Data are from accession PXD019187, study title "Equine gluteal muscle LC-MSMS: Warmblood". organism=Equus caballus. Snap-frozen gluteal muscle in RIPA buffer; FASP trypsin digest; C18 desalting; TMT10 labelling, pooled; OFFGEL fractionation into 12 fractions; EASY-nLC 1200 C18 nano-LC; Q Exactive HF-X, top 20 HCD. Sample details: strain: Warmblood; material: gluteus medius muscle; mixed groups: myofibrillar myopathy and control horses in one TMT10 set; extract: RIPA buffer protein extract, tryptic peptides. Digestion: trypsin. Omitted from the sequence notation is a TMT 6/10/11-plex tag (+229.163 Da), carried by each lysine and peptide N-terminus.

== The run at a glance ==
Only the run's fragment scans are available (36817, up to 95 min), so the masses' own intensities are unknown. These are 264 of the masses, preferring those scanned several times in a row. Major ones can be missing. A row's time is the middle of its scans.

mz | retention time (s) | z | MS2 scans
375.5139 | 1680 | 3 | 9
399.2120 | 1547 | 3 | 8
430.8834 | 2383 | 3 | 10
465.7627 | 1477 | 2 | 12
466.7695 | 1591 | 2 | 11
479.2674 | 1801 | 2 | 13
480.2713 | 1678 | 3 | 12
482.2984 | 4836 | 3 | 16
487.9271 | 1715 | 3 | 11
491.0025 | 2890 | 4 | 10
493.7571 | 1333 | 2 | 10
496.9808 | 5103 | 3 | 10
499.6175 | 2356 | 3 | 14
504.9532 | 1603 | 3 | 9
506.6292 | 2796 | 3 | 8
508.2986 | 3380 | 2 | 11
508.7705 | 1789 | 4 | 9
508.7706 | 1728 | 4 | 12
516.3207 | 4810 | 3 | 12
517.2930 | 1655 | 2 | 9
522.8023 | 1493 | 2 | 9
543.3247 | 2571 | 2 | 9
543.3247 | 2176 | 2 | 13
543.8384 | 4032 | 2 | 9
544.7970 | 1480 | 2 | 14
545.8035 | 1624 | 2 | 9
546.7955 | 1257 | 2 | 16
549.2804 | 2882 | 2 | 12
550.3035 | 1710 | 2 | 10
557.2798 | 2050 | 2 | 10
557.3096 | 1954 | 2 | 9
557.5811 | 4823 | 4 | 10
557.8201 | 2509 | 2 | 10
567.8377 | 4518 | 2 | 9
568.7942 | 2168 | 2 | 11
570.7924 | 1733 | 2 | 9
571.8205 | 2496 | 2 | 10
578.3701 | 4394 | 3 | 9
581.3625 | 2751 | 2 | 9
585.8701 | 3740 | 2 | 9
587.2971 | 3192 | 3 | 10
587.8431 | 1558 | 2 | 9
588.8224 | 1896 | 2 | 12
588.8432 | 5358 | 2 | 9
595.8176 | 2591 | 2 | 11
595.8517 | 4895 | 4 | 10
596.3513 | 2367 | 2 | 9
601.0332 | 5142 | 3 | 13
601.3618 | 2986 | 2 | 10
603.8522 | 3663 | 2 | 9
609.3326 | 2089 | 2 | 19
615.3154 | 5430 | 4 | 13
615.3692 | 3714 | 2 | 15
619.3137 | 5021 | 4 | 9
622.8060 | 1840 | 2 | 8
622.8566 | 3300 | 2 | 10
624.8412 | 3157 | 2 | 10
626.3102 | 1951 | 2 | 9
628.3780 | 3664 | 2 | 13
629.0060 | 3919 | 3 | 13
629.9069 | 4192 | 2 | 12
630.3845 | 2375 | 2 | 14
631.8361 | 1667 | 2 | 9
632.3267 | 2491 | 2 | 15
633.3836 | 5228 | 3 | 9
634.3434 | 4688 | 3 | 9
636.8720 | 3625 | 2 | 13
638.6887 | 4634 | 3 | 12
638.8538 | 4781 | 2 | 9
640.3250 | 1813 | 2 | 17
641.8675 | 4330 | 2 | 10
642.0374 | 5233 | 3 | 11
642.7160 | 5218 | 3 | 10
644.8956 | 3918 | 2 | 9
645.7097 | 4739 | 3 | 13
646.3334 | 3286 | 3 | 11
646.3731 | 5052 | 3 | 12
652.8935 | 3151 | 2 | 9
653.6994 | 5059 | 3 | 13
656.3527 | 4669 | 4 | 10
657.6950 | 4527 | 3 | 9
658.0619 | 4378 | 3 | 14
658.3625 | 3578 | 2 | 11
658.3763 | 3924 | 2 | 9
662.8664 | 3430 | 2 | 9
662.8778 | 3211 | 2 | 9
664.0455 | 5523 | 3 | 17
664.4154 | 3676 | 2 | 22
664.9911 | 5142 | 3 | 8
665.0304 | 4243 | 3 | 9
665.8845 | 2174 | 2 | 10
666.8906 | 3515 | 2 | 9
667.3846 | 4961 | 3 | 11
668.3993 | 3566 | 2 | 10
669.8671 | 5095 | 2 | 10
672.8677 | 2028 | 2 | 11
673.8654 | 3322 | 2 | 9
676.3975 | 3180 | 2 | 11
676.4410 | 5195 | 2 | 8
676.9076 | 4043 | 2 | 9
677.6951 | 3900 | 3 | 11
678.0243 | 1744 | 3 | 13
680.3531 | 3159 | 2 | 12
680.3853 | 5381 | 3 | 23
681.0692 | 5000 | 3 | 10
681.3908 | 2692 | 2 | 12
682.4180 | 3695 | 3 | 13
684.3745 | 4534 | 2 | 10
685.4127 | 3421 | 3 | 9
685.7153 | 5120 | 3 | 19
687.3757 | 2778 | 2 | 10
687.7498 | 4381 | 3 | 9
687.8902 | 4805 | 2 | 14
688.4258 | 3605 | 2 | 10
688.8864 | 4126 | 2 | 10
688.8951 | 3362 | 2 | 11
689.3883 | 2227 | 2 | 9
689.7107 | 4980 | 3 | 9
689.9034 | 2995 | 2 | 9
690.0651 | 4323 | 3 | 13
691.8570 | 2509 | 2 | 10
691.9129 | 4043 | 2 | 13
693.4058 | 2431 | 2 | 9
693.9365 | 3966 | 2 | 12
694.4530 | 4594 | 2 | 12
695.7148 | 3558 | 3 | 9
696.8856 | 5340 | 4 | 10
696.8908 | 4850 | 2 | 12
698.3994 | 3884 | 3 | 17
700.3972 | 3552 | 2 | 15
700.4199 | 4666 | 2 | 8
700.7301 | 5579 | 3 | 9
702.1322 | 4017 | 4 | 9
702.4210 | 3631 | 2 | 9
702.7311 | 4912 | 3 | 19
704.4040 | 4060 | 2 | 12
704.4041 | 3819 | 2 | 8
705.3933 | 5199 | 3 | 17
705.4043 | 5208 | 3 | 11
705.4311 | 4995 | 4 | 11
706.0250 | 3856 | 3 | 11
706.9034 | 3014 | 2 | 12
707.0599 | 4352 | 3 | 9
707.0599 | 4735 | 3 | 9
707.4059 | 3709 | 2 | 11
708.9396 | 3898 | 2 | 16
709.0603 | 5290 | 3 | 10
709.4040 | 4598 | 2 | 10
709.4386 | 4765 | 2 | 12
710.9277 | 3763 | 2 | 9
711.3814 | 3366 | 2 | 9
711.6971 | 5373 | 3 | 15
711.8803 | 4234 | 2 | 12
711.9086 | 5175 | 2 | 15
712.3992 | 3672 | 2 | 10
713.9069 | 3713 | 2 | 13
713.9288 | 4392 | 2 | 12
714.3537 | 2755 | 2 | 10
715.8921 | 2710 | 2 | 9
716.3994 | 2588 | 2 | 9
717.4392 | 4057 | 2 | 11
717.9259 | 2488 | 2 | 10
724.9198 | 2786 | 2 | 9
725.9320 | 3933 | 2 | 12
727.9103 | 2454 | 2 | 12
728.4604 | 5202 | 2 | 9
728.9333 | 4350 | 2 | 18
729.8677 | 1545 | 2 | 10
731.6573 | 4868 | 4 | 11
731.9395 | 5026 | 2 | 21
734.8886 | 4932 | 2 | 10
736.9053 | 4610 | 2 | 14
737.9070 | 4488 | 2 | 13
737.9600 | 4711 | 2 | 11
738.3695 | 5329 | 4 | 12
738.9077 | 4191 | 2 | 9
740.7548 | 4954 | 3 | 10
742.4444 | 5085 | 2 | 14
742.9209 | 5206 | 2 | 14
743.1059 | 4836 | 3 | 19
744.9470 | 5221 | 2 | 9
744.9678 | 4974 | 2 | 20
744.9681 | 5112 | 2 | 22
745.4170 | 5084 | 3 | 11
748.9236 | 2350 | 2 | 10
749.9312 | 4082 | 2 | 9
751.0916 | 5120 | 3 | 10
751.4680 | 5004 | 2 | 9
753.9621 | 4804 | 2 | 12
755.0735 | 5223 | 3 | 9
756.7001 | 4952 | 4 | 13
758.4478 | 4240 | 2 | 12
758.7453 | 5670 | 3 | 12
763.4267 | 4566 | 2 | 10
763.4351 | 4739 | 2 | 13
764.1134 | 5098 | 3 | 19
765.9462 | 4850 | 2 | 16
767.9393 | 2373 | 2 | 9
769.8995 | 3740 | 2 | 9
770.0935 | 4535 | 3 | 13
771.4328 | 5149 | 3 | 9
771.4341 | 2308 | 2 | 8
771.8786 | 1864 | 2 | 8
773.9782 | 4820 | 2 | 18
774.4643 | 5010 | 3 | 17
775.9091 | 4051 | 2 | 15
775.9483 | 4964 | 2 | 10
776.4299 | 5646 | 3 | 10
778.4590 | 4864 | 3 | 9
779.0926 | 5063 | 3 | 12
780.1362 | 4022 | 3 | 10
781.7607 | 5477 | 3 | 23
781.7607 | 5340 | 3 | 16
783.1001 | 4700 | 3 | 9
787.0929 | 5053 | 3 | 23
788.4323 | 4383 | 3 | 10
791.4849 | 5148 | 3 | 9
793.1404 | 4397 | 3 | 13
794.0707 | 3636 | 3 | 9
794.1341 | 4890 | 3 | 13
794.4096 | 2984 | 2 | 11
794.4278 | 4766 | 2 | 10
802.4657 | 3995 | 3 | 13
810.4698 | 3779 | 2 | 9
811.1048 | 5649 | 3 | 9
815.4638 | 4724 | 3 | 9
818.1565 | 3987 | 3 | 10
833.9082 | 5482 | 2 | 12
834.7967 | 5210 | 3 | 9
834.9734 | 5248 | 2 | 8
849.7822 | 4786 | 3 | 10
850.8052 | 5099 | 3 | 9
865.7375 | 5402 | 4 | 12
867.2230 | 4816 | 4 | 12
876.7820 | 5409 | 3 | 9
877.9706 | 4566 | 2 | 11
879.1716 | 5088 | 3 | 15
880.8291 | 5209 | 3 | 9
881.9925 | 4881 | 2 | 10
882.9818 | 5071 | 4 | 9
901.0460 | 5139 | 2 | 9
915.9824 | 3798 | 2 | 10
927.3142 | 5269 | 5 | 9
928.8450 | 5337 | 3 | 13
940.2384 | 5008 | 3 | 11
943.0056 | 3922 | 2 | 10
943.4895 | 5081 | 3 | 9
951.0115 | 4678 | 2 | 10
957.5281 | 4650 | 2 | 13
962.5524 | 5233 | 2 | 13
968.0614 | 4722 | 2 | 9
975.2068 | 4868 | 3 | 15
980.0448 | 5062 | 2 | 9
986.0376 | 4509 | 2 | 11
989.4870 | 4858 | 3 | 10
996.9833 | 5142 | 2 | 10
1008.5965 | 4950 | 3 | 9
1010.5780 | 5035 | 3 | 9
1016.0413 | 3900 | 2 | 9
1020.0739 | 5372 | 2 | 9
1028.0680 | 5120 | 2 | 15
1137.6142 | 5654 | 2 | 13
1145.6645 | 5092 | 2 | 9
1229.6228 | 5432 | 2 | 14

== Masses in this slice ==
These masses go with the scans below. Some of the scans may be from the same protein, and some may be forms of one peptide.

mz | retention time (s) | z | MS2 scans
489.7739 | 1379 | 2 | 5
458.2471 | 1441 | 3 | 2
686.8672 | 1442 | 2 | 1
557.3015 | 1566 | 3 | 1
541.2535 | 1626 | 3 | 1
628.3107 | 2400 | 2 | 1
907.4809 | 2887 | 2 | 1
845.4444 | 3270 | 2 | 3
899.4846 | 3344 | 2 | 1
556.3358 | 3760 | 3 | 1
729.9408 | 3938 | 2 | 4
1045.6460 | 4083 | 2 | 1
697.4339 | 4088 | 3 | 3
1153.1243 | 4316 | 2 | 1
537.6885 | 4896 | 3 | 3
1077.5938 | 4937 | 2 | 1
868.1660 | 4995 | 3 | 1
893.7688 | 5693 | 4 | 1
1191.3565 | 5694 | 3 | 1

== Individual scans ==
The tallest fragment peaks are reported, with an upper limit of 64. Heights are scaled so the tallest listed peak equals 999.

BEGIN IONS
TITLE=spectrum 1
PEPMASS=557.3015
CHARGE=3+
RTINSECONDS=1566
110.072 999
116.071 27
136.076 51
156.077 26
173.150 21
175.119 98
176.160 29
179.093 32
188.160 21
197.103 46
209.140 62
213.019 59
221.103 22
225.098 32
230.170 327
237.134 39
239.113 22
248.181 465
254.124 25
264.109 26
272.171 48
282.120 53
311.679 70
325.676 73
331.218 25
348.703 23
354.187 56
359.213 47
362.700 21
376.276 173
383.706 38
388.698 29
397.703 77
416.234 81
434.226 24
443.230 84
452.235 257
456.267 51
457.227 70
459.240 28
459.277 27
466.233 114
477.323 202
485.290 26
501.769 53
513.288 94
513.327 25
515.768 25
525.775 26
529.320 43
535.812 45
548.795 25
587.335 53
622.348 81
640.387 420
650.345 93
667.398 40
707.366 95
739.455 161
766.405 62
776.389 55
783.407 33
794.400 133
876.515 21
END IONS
Plausible peptides:
* EGPHGSHVYTK (confident)
From: Alpha-2-macroglobulin (A2M, F6RI47)
Identified fragments: 376.276 y1 +K, 477.323 y2 +T, 640.387 y3 +Y, 739.455 y4 +V, 876.515 y5 +H, 359.213 b1 +E, 416.234 b2 +G, 513.288 b3 +P, 650.345 b4 +H, 325.676 b4++, 707.366 b5 +G, 354.187 b5++, 794.400 b6 +S, 397.703 b6++, 466.233 b7++ +H, 515.768 b8++ +V, 776.389 b6-H2O, 388.698 b6-H2O++, 457.227 b7-H2O++, 331.218 a1, 485.290 a3, 622.348 a4, 766.405 a6, 197.103 SH-CO internal, 209.140 HV-CO internal, 225.098 SH internal, 237.134 HV internal, 264.109 HGS-H2O internal, 282.120 HGS internal, 110.072 imm. H, 136.076 imm. Y, 230.170 cleaved tag

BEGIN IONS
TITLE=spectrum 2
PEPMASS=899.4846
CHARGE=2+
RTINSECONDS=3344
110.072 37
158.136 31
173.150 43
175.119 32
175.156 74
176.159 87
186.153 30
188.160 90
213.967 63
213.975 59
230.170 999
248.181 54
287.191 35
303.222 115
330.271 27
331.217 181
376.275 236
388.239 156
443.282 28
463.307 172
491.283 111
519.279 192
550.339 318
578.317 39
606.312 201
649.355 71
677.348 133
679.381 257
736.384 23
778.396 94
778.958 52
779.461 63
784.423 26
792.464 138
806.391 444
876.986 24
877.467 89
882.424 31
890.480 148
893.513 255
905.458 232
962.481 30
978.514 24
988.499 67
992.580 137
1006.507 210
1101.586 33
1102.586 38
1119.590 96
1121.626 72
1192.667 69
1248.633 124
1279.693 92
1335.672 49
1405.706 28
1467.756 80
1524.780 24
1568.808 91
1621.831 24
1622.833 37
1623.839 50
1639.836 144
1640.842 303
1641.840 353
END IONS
Plausible peptides:
* TGMSAEVTIESSK (confident)
From: Alpha-2-macroglobulin (A2M, F6RI47)
Identified fragments: 376.275 y1 +K, 463.307 y2 +S, 550.339 y3 +S, 679.381 y4 +E, 792.464 y5 +I, 893.513 y6 +T, 992.580 y7 +V, 1121.626 y8 +E, 1192.667 y9 +A, 1279.693 y10 +S, 1467.756 y12 +GM, 331.217 b1 +T, 388.239 b2 +G, 519.279 b3 +M, 606.312 b4 +S, 677.348 b5 +A, 806.391 b6 +E, 905.458 b7 +V, 1006.507 b8 +T, 1119.590 b9 +I, 1248.633 b10 +E, 1335.672 b11 +S, 988.499 b8-H2O, 1101.586 b9-H2O, 303.222 a1, 491.283 a3, 578.317 a4, 649.355 a5, 778.396 a6, 877.467 a7, 978.514 a8, 890.480 precursor-H2O++, 230.170 cleaved tag, 1102.586 b9-H2O 13C

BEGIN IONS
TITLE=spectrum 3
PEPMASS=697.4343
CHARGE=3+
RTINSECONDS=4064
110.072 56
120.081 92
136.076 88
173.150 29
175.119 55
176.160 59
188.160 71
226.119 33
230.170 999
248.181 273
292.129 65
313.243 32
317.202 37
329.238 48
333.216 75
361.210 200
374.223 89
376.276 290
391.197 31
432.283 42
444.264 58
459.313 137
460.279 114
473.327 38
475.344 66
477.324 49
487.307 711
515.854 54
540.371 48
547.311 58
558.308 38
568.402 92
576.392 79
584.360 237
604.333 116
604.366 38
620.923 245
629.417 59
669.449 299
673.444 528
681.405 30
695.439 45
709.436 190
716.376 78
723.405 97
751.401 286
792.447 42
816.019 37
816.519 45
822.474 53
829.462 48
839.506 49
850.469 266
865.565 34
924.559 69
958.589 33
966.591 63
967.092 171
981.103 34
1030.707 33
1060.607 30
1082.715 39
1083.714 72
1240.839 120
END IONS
Plausible peptides:
* MVSGFVPLKPTVK (confident)
From: Alpha-2-macroglobulin (A2M, F6RI47)
Identified fragments: 376.276 y1 +K, 475.344 y2 +V, 576.392 y3 +T, 673.444 y4 +P, 1030.707 y5 +K, 515.854 y5++, 1240.839 y7 +PL, 620.923 y7++, 816.019 y11++, 361.210 b1 +M, 460.279 b2 +V, 547.311 b3 +S, 604.333 b4 +G, 751.401 b5 +F, 850.469 b6 +V, 1060.607 b8 +PL, 709.436 b9++ +K, 333.216 a1, 432.283 a2, 723.405 a5, 822.474 a6, 292.129 SGF internal, 391.197 VSGF internal, 568.402 PLK internal, 669.449 LKPT internal, 865.565 PLKPTV internal, 120.081 imm. F, 230.170 cleaved tag, 816.519 y11++ 13C

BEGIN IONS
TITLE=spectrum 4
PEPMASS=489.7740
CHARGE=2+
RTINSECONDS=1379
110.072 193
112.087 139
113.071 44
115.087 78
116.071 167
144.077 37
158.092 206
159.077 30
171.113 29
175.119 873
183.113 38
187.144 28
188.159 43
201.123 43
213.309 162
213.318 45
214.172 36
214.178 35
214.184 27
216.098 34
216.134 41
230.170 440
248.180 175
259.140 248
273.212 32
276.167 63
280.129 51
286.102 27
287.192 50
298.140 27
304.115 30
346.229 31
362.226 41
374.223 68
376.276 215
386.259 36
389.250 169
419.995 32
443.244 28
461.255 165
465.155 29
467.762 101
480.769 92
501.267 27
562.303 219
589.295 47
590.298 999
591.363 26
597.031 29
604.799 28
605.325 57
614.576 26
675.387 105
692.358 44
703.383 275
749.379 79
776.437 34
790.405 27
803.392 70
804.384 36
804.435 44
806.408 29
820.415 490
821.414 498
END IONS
Plausible peptides:
* GSSEITR (confident)
From: Alpha-2-macroglobulin (A2M, F6RI47)
Identified fragments: 175.119 y1 +R, 276.167 y2 +T, 389.250 y3 +I, 605.325 y5 +SE, 692.358 y6 +S, 287.192 b1 +G, 374.223 b2 +S, 461.255 b3 +S, 590.298 b4 +E, 703.383 b5 +I, 804.435 b6 +T, 158.092 y1-NH3, 259.140 y2-NH3, 501.267 y4-NH3, 443.244 b3-H2O, 346.229 a2, 562.303 a4, 675.387 a5, 776.437 a6, 480.769 precursor-H2O++, 286.102 SSE-H2O internal, 304.115 SSE internal, 112.087 imm. R-NH3, 230.170 cleaved tag

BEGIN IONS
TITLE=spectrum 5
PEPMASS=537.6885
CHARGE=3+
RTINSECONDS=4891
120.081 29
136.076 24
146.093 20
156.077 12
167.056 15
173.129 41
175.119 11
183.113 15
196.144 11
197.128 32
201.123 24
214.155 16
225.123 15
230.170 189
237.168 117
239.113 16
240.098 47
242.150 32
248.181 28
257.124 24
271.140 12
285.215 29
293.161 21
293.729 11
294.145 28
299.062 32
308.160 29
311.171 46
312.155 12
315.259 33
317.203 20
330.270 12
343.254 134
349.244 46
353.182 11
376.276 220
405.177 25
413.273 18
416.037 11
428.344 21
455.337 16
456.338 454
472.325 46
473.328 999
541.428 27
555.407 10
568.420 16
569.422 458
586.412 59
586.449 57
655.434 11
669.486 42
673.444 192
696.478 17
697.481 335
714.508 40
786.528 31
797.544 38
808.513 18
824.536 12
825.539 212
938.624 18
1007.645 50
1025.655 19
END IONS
Plausible peptides:
* LLLQQISLPK (confident)
From: Alpha-2-macroglobulin (A2M, F6RI47)
Identified fragments: 376.276 y1 +K, 473.328 y2 +P, 237.168 y2++, 586.412 y3 +L, 673.444 y4 +S, 786.528 y5 +I, 343.254 b1 +L, 456.338 b2 +L, 569.422 b3 +L, 697.481 b4 +Q, 825.539 b5 +Q, 938.624 b6 +I, 1025.655 b7 +S, 655.434 y4-H2O, 808.513 b5-NH3, 1007.645 b7-H2O, 315.259 a1, 428.344 a2, 541.428 a3, 669.486 a4, 797.544 a5, 173.129 IS-CO internal, 183.113 IS-H2O internal, 201.123 IS internal, 214.155 LQ-CO internal, 242.150 LQ internal, 257.124 QQ internal, 230.170 cleaved tag

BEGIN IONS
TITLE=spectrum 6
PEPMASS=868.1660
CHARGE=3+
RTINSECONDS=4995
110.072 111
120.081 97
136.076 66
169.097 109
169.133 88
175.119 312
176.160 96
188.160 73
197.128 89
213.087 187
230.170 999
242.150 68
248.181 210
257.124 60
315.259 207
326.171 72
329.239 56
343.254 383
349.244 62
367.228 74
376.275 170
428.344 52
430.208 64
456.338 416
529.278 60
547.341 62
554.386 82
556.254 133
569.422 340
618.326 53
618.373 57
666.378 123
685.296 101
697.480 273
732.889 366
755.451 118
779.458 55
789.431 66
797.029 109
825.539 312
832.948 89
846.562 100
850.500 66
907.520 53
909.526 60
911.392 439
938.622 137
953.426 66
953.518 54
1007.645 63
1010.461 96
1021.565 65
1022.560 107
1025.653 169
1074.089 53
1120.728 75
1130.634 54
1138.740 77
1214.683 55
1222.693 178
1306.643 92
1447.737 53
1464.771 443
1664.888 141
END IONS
Against scan 5, this peptide measures about 991.43 Da heavier. The peaks in common include scan 5's b1, b2, b3, b4, b5, b6 and b7. Shifted by that mass, divided by the ion's charge: that scan's y2 to 1464.771 (y10 here), y2++ to 732.889 (y10++ here), y4 to 1664.888 (y12 here).
Plausible peptides:
* LLLQQISLPKVPEEYSMR (confident)
From: Alpha-2-macroglobulin (A2M, F6RI47)
Identified fragments: 175.119 y1 +R, 556.254 y4 +YSM, 685.296 y5 +E, 911.392 y7 +PE, 1010.461 y8 +V, 1464.771 y10 +PK, 732.889 y10++, 789.431 y11++ +L, 1664.888 y12 +S, 832.948 y12++, 953.518 y14++ +QI, 1074.089 y16++ +LQ, 1130.634 y17++ +L, 343.254 b1 +L, 456.338 b2 +L, 569.422 b3 +L, 697.480 b4 +Q, 825.539 b5 +Q, 938.622 b6 +I, 1025.653 b7 +S, 1138.740 b8 +L, 797.029 b10++ +PK, 846.562 b11++ +V, 1447.737 y10-NH3, 1007.645 b7-H2O, 1120.728 b8-H2O, 315.259 a1, 428.344 a2, 169.133 VP-CO internal, 197.128 VP internal, 242.150 LQ internal, 257.124 QQ internal, 326.171 VPE internal, 554.386 PKV internal, 909.526 PKVPEE internal, 136.076 imm. Y, 230.170 cleaved tag

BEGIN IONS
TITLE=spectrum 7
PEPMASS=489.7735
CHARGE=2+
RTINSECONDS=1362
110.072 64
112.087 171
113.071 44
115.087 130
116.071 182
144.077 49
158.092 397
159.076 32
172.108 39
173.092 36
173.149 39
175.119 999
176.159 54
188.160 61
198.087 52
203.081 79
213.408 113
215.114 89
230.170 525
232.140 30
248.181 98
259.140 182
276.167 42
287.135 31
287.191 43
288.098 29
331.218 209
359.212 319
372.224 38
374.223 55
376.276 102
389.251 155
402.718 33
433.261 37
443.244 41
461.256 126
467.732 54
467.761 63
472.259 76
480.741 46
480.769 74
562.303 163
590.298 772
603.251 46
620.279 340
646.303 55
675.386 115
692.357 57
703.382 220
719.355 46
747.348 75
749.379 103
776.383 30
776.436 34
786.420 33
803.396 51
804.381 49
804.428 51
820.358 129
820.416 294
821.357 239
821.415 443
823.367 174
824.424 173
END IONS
Same precursor as scan 4 and at about the same time. Recurring here: scan 4's b3, b4, b5, b6, y1, y2, y3 and y6.
Plausible peptides:
* GSSEITR (confident)
From: Alpha-2-macroglobulin (A2M, F6RI47)
Identified fragments: 175.119 y1 +R, 276.167 y2 +T, 389.251 y3 +I, 692.357 y6 +SSE, 287.191 b1 +G, 374.223 b2 +S, 461.256 b3 +S, 590.298 b4 +E, 703.382 b5 +I, 804.428 b6 +T, 158.092 y1-NH3, 259.140 y2-NH3, 372.224 y3-NH3, 443.244 b3-H2O, 786.420 b6-H2O, 433.261 a3, 562.303 a4, 675.386 a5, 776.436 a6, 480.769 precursor-H2O++, 112.087 imm. R-NH3, 230.170 cleaved tag

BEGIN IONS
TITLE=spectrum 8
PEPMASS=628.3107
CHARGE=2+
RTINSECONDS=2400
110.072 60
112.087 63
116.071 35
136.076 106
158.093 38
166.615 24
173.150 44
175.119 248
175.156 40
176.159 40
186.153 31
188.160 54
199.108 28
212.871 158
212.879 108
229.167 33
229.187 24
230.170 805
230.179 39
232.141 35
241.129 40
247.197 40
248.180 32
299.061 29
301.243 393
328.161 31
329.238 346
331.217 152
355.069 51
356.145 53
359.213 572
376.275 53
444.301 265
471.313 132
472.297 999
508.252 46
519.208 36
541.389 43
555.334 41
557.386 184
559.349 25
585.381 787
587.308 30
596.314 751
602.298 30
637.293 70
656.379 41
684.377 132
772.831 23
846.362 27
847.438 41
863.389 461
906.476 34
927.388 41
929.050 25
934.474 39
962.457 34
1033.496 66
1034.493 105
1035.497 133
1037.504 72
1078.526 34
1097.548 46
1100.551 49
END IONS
Plausible peptides:
* VPEEYSM[Oxidation]R (confident)
From: Alpha-2-macroglobulin (A2M, F6RI47)
Identified fragments: 175.119 y1 +R, 927.388 y7, 329.238 b1 +V, 555.334 b3 +PE, 684.377 b4 +E, 847.438 b5 +Y, 934.474 b6 +S, 158.093 y1-NH3, 508.252 y4-CH4SO, 637.293 y5-CH4SO, 863.389 y7-CH4SO, 301.243 a1, 656.379 a4, 906.476 a6, 596.314 precursor-CH4SO++, 112.087 imm. R-NH3, 136.076 imm. Y, 230.170 cleaved tag

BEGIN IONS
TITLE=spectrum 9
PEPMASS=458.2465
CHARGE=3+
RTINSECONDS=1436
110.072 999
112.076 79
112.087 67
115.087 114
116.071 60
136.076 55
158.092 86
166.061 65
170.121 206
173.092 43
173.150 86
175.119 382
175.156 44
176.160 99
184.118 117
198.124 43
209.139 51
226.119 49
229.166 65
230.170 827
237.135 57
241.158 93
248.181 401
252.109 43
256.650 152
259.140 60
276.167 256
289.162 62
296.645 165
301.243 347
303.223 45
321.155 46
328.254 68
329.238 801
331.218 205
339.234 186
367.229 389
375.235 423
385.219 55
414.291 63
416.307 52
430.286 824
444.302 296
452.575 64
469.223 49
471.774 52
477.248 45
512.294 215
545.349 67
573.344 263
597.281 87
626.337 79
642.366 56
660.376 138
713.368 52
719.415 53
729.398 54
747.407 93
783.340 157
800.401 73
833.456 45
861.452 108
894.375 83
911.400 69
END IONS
Plausible peptides:
* TLESSNHVTR (confident)
From: Alpha-2-macroglobulin (A2M, F6RI47)
Identified fragments: 175.119 y1 +R, 276.167 y2 +T, 375.235 y3 +V, 512.294 y4 +H, 256.650 y4++, 626.337 y5 +N, 713.368 y6 +S, 800.401 y7 +S, 331.218 b1 +T, 444.302 b2 +L, 573.344 b3 +E, 660.376 b4 +S, 747.407 b5 +S, 861.452 b6 +N, 158.092 y1-NH3, 259.140 y2-NH3, 642.366 b4-H2O, 729.398 b5-H2O, 303.223 a1, 416.307 a2, 545.349 a3, 719.415 a5, 833.456 a6, 452.575 precursor-NH3+++, 209.139 HV-CO internal, 237.135 HV internal, 252.109 NH internal, 110.072 imm. H, 112.087 imm. R-NH3, 230.170 cleaved tag
Likely co-fragmented peptide: HPQGEQMYR, 3+, precursor 458.89. Ions: 469.223 y3, 597.281 y4, 783.340 y6, 911.400 y7

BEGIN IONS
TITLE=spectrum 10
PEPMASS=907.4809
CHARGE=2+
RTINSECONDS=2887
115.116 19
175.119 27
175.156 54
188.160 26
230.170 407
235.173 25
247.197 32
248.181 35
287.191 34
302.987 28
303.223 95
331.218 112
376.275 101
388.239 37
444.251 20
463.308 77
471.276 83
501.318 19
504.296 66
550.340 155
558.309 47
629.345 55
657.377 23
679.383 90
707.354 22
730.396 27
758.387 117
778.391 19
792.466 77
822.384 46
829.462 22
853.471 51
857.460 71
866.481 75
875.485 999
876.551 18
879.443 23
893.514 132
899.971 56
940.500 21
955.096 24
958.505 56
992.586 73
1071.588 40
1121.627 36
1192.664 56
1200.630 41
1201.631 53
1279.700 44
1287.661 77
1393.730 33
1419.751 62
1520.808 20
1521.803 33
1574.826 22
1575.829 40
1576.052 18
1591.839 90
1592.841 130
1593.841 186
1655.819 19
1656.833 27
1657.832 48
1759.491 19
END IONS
Relative to scan 2, this peptide measures about 15.99 Da heavier. Shared peaks include scan 2's y3, y4, y5, y6, y7, y8, y9 and y10. Shifted by that mass: that scan's b6 to 822.384.
Plausible peptides:
* TGM[Oxidation]SAEVTIESSK (confident)
From: Alpha-2-macroglobulin (A2M, F6RI47)
Identified fragments: 376.275 y1 +K, 463.308 y2 +S, 550.340 y3 +S, 679.383 y4 +E, 792.466 y5 +I, 893.514 y6 +T, 992.586 y7 +V, 1121.627 y8 +E, 1192.664 y9 +A, 1279.700 y10 +S, 331.218 b1 +T, 388.239 b2 +G, 822.384 b6, 1419.751 y12-CH4SO, 471.276 b3-CH4SO, 558.309 b4-CH4SO, 629.345 b5-CH4SO, 758.387 b6-CH4SO, 857.460 b7-CH4SO, 958.505 b8-CH4SO, 1071.588 b9-CH4SO, 1200.630 b10-CH4SO, 1287.661 b11-CH4SO, 303.223 a1, 875.485 precursor-CH4SO++, 230.170 cleaved tag, 1201.631 b10-CH4SO 13C

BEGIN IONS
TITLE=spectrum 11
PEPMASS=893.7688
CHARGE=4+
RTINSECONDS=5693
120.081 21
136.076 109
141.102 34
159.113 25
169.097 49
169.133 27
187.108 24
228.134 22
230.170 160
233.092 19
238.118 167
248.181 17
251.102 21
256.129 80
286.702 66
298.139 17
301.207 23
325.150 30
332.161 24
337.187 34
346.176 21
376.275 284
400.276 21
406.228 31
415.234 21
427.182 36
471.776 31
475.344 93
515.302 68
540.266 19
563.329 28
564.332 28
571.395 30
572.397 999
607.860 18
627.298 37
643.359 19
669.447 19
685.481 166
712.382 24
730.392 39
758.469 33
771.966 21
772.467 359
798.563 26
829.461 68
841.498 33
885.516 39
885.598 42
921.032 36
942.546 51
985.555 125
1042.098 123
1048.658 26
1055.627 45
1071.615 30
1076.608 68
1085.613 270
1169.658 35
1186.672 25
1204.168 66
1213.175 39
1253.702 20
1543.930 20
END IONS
Plausible peptides:
* AVDQSVLLMKPEAELSPASVYSLLPVK (confident)
From: Alpha-2-macroglobulin (A2M, F6RI47)
Identified fragments: 376.275 y1 +K, 475.344 y2 +V, 572.397 y3 +P, 286.702 y3++, 685.481 y4 +L, 798.563 y5 +L, 885.598 y6 +S, 1048.658 y7 +Y, 301.207 b1 +A, 400.276 b2 +V, 515.302 b3 +D, 643.359 b4 +Q, 730.392 b5 +S, 829.461 b6 +V, 942.546 b7 +L, 1055.627 b8 +L, 1186.672 b9 +M, 1543.930 b10 +K, 772.467 b10++, 885.516 b12++ +PE, 921.032 b13++ +A, 985.555 b14++ +E, 1042.098 b15++ +L, 1085.613 b16++ +S, 1169.658 b18++ +PA, 1213.175 b19++ +S, 712.382 b5-H2O, 1076.608 b16-H2O++, 1204.168 b19-H2O++, 1253.702 b20-H2O++, 141.102 PA-CO internal, 159.113 SV-CO internal, 169.097 PA internal, 187.108 SV internal, 233.092 YS-H2O internal, 238.118 SPA-H2O internal, 251.102 YS internal, 256.129 SPA internal, 298.139 PEA internal, 427.182 PEAE internal, 540.266 PEAEL internal, 627.298 PEAELS internal, 136.076 imm. Y, 230.170 cleaved tag

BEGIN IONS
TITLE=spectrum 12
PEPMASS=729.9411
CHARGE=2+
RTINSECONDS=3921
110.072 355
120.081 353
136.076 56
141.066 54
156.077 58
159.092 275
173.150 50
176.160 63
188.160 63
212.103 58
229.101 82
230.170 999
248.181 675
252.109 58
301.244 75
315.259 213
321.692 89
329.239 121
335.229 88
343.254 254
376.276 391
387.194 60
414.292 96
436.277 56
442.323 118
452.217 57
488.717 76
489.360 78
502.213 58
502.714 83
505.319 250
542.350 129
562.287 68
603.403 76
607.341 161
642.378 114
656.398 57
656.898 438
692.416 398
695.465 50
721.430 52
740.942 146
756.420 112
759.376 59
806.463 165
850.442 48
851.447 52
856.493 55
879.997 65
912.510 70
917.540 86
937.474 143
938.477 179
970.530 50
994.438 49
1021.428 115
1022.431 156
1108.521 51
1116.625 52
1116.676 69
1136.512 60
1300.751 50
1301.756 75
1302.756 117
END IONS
Plausible peptides:
* IAQWQNLK (confident)
From: Alpha-2-macroglobulin (A2M, F6RI47)
Identified fragments: 376.276 y1 +K, 489.360 y2 +L, 603.403 y3 +N, 917.540 y5 +WQ, 343.254 b1 +I, 414.292 b2 +A, 542.350 b3 +Q, 856.493 b5 +WQ, 970.530 b6 +N, 315.259 a1, 721.430 precursor-NH3++, 159.092 imm. W, 230.170 cleaved tag

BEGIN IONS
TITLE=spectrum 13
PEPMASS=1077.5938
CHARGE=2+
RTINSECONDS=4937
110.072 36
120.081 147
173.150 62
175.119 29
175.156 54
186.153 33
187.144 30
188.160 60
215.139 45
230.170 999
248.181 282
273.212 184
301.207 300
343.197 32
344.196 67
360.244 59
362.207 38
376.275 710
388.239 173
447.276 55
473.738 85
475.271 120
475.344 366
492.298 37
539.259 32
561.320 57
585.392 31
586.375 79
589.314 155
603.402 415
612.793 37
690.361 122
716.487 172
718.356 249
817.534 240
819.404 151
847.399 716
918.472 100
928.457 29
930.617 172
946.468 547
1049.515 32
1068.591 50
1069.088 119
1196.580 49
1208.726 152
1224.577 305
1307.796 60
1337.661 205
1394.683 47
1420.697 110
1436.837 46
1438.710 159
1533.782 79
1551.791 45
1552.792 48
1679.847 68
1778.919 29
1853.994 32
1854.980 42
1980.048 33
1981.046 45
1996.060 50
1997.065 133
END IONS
Plausible peptides:
* ASSNEEVMFLTIQVK (confident)
From: Alpha-2-macroglobulin (A2M, F6RI47)
Identified fragments: 376.275 y1 +K, 475.344 y2 +V, 603.402 y3 +Q, 716.487 y4 +I, 817.534 y5 +T, 930.617 y6 +L, 1208.726 y8 +MF, 1307.796 y9 +V, 1436.837 y10 +E, 1853.994 y14, 301.207 b1 +A, 388.239 b2 +S, 475.271 b3 +S, 589.314 b4 +N, 718.356 b5 +E, 847.399 b6 +E, 946.468 b7 +V, 1224.577 b9 +MF, 1337.661 b10 +L, 1438.710 b11 +T, 1551.791 b12 +I, 1679.847 b13 +Q, 1778.919 b14 +V, 585.392 y3-H2O, 586.375 y3-NH3, 928.457 b7-H2O, 1420.697 b11-H2O, 1533.782 b12-H2O, 273.212 a1, 360.244 a2, 447.276 a3, 561.320 a4, 690.361 a5, 819.404 a6, 918.472 a7, 1196.580 a9, 1068.591 precursor-H2O++, 1069.088 precursor-NH3++, 187.144 LT-CO internal, 215.139 LT internal, 343.197 TIQ internal, 344.196 FLT-H2O internal, 362.207 FLT internal, 120.081 imm. F, 230.170 cleaved tag, 1552.792 b12 13C, 1854.980 y14 13C

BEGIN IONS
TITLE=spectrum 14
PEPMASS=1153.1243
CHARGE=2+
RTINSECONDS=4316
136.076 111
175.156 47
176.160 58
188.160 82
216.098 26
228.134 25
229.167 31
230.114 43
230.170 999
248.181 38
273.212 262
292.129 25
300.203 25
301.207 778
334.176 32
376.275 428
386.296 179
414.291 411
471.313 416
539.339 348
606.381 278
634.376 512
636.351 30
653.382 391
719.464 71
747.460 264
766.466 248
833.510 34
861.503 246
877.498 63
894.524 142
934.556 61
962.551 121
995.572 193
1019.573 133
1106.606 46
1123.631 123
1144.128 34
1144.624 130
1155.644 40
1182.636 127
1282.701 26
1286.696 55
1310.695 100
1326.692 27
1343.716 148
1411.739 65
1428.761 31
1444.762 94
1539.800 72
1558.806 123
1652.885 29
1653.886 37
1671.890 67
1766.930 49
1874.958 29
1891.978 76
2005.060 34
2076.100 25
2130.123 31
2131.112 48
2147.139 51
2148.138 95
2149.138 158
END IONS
Plausible peptides:
* AIGYLNTGYQTQLNYK (confident)
From: Alpha-2-macroglobulin (A2M, F6RI47)
Identified fragments: 376.275 y1 +K, 539.339 y2 +Y, 653.382 y3 +N, 766.466 y4 +L, 894.524 y5 +Q, 995.572 y6 +T, 1123.631 y7 +Q, 1286.696 y8 +Y, 1343.716 y9 +G, 1444.762 y10 +T, 1558.806 y11 +N, 1671.890 y12 +L, 1891.978 y14 +GY, 2005.060 y15 +I, 301.207 b1 +A, 414.291 b2 +I, 471.313 b3 +G, 634.376 b4 +Y, 747.460 b5 +L, 861.503 b6 +N, 962.551 b7 +T, 1019.573 b8 +G, 1182.636 b9 +Y, 1310.695 b10 +Q, 1411.739 b11 +T, 1539.800 b12 +Q, 1652.885 b13 +L, 1766.930 b14 +N, 636.351 y3-NH3, 877.498 y5-NH3, 1106.606 y7-NH3, 1326.692 y9-NH3, 1653.886 y12-H2O, 1874.958 y14-NH3, 273.212 a1, 386.296 a2, 606.381 a4, 719.464 a5, 833.510 a6, 934.556 a7, 1282.701 a10, 1144.128 precursor-H2O++, 1144.624 precursor-NH3++, 216.098 NT internal, 228.134 LN internal, 230.114 QT internal, 292.129 YQ internal, 334.176 IGY internal, 136.076 imm. Y, 230.170 cleaved tag

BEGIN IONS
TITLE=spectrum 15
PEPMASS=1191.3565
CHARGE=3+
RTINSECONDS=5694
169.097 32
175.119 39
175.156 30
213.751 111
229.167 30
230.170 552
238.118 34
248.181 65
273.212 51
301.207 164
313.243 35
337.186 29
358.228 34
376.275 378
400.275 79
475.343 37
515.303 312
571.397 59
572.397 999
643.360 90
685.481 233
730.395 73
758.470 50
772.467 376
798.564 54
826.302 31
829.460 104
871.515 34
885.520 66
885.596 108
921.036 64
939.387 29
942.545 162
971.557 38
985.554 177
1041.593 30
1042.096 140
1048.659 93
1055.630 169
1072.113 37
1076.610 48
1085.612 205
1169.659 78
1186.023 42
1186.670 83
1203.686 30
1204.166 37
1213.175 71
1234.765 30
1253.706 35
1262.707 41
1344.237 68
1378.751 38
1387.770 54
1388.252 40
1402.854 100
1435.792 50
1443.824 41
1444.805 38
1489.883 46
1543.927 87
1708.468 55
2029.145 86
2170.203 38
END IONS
The same neutral mass as scan 11, at another charge and at about the same time. The peaks in common include scan 11's b19++, y1, y2, y3, y4, y5, y6 and y7.
Plausible peptides:
* AVDQSVLLMKPEAELSPASVYSLLPVK (confident)
From: Alpha-2-macroglobulin (A2M, F6RI47)
Identified fragments: 376.275 y1 +K, 475.343 y2 +V, 572.397 y3 +P, 685.481 y4 +L, 798.564 y5 +L, 885.596 y6 +S, 1048.659 y7 +Y, 1234.765 y9 +SV, 1402.854 y11 +PA, 1489.883 y12 +S, 2029.145 y17, 301.207 b1 +A, 400.275 b2 +V, 515.303 b3 +D, 643.360 b4 +Q, 730.395 b5 +S, 829.460 b6 +V, 942.545 b7 +L, 1055.630 b8 +L, 1186.670 b9 +M, 1543.927 b10 +K, 772.467 b10++, 885.520 b12++ +PE, 921.036 b13++ +A, 985.554 b14++ +E, 1042.096 b15++ +L, 2170.203 b16 +S, 1085.612 b16++, 1169.659 b18++ +PA, 1213.175 b19++ +S, 1262.707 b20++ +V, 1344.237 b21++ +Y, 1076.610 b16-H2O++, 1204.166 b19-H2O++, 1253.706 b20-H2O++, 1378.751 b22-H2O++, 1435.792 b23-NH3++, 273.212 a1, 169.097 PA internal, 230.170 cleaved tag

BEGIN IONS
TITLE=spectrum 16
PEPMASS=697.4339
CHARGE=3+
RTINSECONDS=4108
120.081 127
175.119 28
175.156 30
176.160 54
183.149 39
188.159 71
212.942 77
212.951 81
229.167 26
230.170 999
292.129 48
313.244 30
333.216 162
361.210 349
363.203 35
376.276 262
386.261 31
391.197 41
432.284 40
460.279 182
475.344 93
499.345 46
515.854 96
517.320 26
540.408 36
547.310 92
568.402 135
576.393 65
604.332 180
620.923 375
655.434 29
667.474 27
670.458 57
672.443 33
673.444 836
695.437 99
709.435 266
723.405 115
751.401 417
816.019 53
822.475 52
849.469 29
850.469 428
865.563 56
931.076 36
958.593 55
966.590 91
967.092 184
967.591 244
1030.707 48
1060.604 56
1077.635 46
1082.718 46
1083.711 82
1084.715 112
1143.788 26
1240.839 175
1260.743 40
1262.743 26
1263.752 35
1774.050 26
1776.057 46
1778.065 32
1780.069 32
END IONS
The same precursor as scan 3. Recurring here: scan 3's y2, y3, y4, y5, y5++, y7, y7++ and y11++.
Plausible peptides:
* MVSGFVPLKPTVK (confident)
From: Alpha-2-macroglobulin (A2M, F6RI47)
Identified fragments: 376.276 y1 +K, 475.344 y2 +V, 576.393 y3 +T, 673.444 y4 +P, 1030.707 y5 +K, 515.854 y5++, 1143.788 y6 +L, 1240.839 y7 +P, 620.923 y7++, 670.458 y8++ +V, 816.019 y11++ +SGF, 361.210 b1 +M, 460.279 b2 +V, 547.310 b3 +S, 604.332 b4 +G, 751.401 b5 +F, 850.469 b6 +V, 1060.604 b8 +PL, 709.435 b9++ +K, 655.434 y4-H2O, 333.216 a1, 432.284 a2, 723.405 a5, 822.475 a6, 292.129 SGF internal, 391.197 VSGF internal, 568.402 PLK internal, 667.474 VPLK internal, 865.563 PLKPTV internal, 120.081 imm. F, 230.170 cleaved tag

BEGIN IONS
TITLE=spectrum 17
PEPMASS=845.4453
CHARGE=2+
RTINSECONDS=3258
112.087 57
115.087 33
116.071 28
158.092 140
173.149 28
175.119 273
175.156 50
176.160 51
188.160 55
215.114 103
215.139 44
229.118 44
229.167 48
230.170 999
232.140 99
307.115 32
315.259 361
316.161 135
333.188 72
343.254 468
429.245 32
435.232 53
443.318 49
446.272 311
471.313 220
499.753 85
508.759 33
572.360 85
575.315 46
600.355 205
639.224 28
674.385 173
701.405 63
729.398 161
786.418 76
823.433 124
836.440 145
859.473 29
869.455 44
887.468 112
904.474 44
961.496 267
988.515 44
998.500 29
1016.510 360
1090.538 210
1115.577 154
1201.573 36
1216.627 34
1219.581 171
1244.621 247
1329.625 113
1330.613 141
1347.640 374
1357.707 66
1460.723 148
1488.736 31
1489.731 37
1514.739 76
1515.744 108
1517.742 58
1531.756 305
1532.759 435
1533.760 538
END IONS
Plausible peptides:
* IQEEGTEVELTGR (confident)
From: Alpha-2-macroglobulin (A2M, F6RI47)
Identified fragments: 175.119 y1 +R, 232.140 y2 +G, 333.188 y3 +T, 446.272 y4 +L, 575.315 y5 +E, 674.385 y6 +V, 904.474 y8 +TE, 961.496 y9 +G, 1090.538 y10 +E, 1219.581 y11 +E, 1347.640 y12 +Q, 343.254 b1 +I, 471.313 b2 +Q, 600.355 b3 +E, 729.398 b4 +E, 786.418 b5 +G, 887.468 b6 +T, 1016.510 b7 +E, 1115.577 b8 +V, 1244.621 b9 +E, 1357.707 b10 +L, 158.092 y1-NH3, 215.114 y2-NH3, 316.161 y3-NH3, 429.245 y4-NH3, 1201.573 y11-H2O, 1329.625 y12-H2O, 1330.613 y12-NH3, 869.455 b6-H2O, 998.500 b7-H2O, 315.259 a1, 443.318 a2, 572.360 a3, 701.405 a4, 859.473 a6, 988.515 a7, 1216.627 a9, 836.440 precursor-H2O++, 215.139 LT internal, 229.118 EV internal, 112.087 imm. R-NH3, 230.170 cleaved tag

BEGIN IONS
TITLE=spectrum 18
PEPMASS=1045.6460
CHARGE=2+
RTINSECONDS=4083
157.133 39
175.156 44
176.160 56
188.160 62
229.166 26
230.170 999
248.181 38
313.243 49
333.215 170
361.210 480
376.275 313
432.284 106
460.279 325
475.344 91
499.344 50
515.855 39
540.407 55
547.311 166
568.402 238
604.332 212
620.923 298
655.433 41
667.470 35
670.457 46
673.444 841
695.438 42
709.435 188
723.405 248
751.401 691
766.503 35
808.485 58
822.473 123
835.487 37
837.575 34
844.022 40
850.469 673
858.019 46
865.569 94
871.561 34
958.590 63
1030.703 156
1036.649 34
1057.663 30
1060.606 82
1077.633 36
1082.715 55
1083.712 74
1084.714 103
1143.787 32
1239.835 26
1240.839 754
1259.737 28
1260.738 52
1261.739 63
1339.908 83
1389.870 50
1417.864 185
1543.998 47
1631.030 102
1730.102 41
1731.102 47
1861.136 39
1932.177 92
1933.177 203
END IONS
The same neutral mass as scan 16, at another charge and at about the same time. Shared peaks include that scan's y1, y2, y4, y5, y6, y7, y7++ and y8++.
Plausible peptides:
* MVSGFVPLKPTVK (confident)
From: Alpha-2-macroglobulin (A2M, F6RI47)
Identified fragments: 376.275 y1 +K, 475.344 y2 +V, 673.444 y4 +PT, 1030.703 y5 +K, 1143.787 y6 +L, 1240.839 y7 +P, 620.923 y7++, 1339.908 y8 +V, 670.457 y8++, 1543.998 y10 +GF, 1631.030 y11 +S, 1730.102 y12 +V, 361.210 b1 +M, 460.279 b2 +V, 547.311 b3 +S, 604.332 b4 +G, 751.401 b5 +F, 850.469 b6 +V, 1060.606 b8 +PL, 1417.864 b9 +K, 709.435 b9++, 808.485 b11++ +PT, 858.019 b12++ +V, 655.433 y4-H2O, 333.215 a1, 432.284 a2, 723.405 a5, 822.473 a6, 1389.870 a9, 1036.649 precursor-H2O++, 568.402 PLK internal, 667.470 VPLK internal, 766.503 PLKPT internal, 865.569 PLKPTV internal, 230.170 cleaved tag, 1731.102 y12 13C

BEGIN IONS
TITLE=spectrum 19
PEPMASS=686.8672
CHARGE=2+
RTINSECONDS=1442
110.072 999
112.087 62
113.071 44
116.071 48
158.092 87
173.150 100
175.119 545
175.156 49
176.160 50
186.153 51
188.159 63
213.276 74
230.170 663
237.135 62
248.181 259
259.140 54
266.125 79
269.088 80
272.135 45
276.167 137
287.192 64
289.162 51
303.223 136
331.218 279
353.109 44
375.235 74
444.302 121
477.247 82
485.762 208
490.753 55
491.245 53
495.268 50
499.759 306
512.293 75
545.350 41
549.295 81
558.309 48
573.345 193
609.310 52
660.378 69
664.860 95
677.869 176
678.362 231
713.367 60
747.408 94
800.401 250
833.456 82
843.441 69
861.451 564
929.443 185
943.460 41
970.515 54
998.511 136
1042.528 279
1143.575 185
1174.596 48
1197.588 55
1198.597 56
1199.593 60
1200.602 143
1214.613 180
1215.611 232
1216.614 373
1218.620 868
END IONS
Same neutral mass as scan 9, at another charge and at about the same time. The peaks in common include that scan's b5, b6, y1, y2, y3, y4, y6 and y7.
Plausible peptides:
* TLESSNHVTR (confident)
From: Alpha-2-macroglobulin (A2M, F6RI47)
Identified fragments: 175.119 y1 +R, 276.167 y2 +T, 375.235 y3 +V, 512.293 y4 +H, 713.367 y6 +SN, 800.401 y7 +S, 929.443 y8 +E, 1042.528 y9 +L, 331.218 b1 +T, 444.302 b2 +L, 573.345 b3 +E, 660.378 b4 +S, 747.408 b5 +S, 861.451 b6 +N, 998.511 b7 +H, 499.759 b7++, 549.295 b8++ +V, 158.092 y1-NH3, 259.140 y2-NH3, 495.268 y4-NH3, 609.310 y5-NH3, 843.441 b6-H2O, 490.753 b7-H2O++, 491.245 b7-NH3++, 303.223 a1, 545.350 a3, 833.456 a6, 970.515 a7, 677.869 precursor-H2O++, 678.362 precursor-NH3++, 237.135 HV internal, 110.072 imm. H, 112.087 imm. R-NH3, 230.170 cleaved tag

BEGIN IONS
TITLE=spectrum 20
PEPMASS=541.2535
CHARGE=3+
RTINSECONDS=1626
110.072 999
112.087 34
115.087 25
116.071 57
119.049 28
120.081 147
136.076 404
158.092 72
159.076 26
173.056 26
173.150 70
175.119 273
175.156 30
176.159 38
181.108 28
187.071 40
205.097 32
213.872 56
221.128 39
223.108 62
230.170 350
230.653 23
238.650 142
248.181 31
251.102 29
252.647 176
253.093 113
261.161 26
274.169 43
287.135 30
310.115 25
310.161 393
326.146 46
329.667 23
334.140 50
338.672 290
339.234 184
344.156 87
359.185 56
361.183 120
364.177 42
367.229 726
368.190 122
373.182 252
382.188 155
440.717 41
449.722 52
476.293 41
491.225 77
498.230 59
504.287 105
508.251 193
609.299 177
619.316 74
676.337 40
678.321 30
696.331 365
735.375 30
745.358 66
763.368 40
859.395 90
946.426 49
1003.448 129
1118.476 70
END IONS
Plausible peptides:
* HHDGSYSTFGER (confident)
From: Alpha-2-macroglobulin (A2M, F6RI47)
Identified fragments: 175.119 y1 +R, 361.183 y3 +GE, 508.251 y4 +F, 609.299 y5 +T, 696.331 y6 +S, 859.395 y7 +Y, 946.426 y8 +S, 1003.448 y9 +G, 1118.476 y10 +D, 367.229 b1 +H, 504.287 b2 +H, 252.647 b2++, 619.316 b3 +D, 310.161 b3++, 676.337 b4 +G, 338.672 b4++, 763.368 b5 +S, 382.188 b5++, 158.092 y1-NH3, 287.135 y2-NH3, 344.156 y3-NH3, 491.225 y4-NH3, 678.321 y6-H2O, 329.667 b4-H2O++, 745.358 b5-H2O, 373.182 b5-H2O++, 498.230 b7-H2O++, 339.234 a1, 476.293 a2, 735.375 a5, 159.076 GE-CO internal, 173.056 DG internal, 187.071 GE internal, 205.097 FG internal, 223.108 SY-CO internal, 251.102 SY internal, 253.093 HD internal, 310.115 HDG internal, 334.140 FGE internal, 110.072 imm. H, 112.087 imm. R-NH3, 120.081 imm. F, 136.076 imm. Y, 230.170 cleaved tag

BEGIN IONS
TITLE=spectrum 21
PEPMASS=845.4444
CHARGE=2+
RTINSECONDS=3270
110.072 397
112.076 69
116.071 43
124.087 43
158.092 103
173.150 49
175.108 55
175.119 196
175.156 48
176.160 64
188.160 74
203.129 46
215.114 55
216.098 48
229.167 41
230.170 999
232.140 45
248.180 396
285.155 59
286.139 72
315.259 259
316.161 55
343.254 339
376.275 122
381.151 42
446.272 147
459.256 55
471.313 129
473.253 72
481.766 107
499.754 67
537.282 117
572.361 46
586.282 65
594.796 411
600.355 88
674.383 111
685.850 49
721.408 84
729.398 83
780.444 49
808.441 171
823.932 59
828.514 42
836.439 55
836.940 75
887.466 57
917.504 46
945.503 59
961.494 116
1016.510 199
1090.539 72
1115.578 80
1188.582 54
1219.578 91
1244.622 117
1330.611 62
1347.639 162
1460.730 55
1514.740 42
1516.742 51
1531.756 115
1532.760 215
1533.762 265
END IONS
Same precursor as scan 17 and at about the same time. Recurring here: scan 17's y1, y2, y4, y6, y9, y10, y11 and y12.
Plausible peptides:
* IQEEGTEVELTGR (confident)
From: Alpha-2-macroglobulin (A2M, F6RI47)
Identified fragments: 175.119 y1 +R, 232.140 y2 +G, 446.272 y4 +LT, 674.383 y6 +VE, 961.494 y9 +GTE, 1090.539 y10 +E, 1219.578 y11 +E, 1347.639 y12 +Q, 343.254 b1 +I, 471.313 b2 +Q, 600.355 b3 +E, 729.398 b4 +E, 887.466 b6 +GT, 1016.510 b7 +E, 1115.578 b8 +V, 1244.622 b9 +E, 158.092 y1-NH3, 215.114 y2-NH3, 316.161 y3-NH3, 1330.611 y12-NH3, 315.259 a1, 572.361 a3, 836.439 precursor-H2O++, 836.940 precursor-NH3++, 230.170 cleaved tag

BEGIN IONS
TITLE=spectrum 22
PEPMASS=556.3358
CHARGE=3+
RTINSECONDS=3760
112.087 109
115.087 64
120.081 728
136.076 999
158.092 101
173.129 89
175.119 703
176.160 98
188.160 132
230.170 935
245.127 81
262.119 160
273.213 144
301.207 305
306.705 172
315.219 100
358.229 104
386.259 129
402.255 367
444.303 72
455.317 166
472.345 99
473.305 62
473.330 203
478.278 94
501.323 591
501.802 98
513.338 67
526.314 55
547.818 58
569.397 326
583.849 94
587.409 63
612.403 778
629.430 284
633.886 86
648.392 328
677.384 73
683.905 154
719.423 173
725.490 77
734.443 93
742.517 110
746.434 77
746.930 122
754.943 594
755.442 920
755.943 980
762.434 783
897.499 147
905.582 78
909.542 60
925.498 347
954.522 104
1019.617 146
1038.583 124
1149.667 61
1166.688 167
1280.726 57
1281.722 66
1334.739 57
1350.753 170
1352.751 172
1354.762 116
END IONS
Plausible peptides:
* ATVFNYLPKR (confident)
From: Alpha-2-macroglobulin (A2M, F6RI47)
Identified fragments: 175.119 y1 +R, 629.430 y3 +PK, 315.219 y3++, 742.517 y4 +L, 905.582 y5 +Y, 1019.617 y6 +N, 1166.688 y7 +F, 583.849 y7++, 683.905 y9++ +TV, 301.207 b1 +A, 402.255 b2 +T, 501.323 b3 +V, 648.392 b4 +F, 762.434 b5 +N, 925.498 b6 +Y, 1038.583 b7 +L, 158.092 y1-NH3, 612.403 y3-NH3, 306.705 y3-NH3++, 725.490 y4-NH3, 501.802 y6-NH3++, 1149.667 y7-NH3, 273.213 a1, 473.330 a3, 734.443 a5, 897.499 a6, 262.119 FN internal, 455.317 PK internal, 112.087 imm. R-NH3, 120.081 imm. F, 136.076 imm. Y, 230.170 cleaved tag

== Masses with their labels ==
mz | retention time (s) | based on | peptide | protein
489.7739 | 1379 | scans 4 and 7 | GSSEITR | A2M
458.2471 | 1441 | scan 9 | TLESSNHVTR | A2M
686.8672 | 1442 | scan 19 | TLESSNHVTR | A2M
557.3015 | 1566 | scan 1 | EGPHGSHVYTK | A2M
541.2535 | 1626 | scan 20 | HHDGSYSTFGER | A2M
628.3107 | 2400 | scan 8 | VPEEYSM[Oxidation]R | A2M
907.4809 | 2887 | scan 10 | TGM[Oxidation]SAEVTIESSK | A2M
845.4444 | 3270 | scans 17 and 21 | IQEEGTEVELTGR | A2M
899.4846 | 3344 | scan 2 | TGMSAEVTIESSK | A2M
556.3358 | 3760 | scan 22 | ATVFNYLPKR | A2M
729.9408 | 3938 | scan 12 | IAQWQNLK | A2M
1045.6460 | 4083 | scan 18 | MVSGFVPLKPTVK | A2M
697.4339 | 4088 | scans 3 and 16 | MVSGFVPLKPTVK | A2M
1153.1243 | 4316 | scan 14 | AIGYLNTGYQTQLNYK | A2M
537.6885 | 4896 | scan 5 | LLLQQISLPK | A2M
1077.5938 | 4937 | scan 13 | ASSNEEVMFLTIQVK | A2M
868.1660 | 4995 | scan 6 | LLLQQISLPKVPEEYSMR | A2M
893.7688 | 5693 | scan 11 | AVDQSVLLMKPEAELSPASVYSLLPVK | A2M
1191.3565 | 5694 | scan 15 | AVDQSVLLMKPEAELSPASVYSLLPVK | A2M

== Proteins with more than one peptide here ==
- Scans 1, 2, 3, 4, 5, 6, 7, 8, 9, 10, 11, 12, 13, 14, 15, 16, 17, 18, 19, 20, 21 and 22: 15 peptides of Alpha-2-macroglobulin (A2M, F6RI47). These scans cover residues 94-108, 175-182, 326-345, 599-625, 815-824, 1007-1034, 1140-1150, 1275-1287, 1300-1317 and 1387-1409 of its 1476 residues.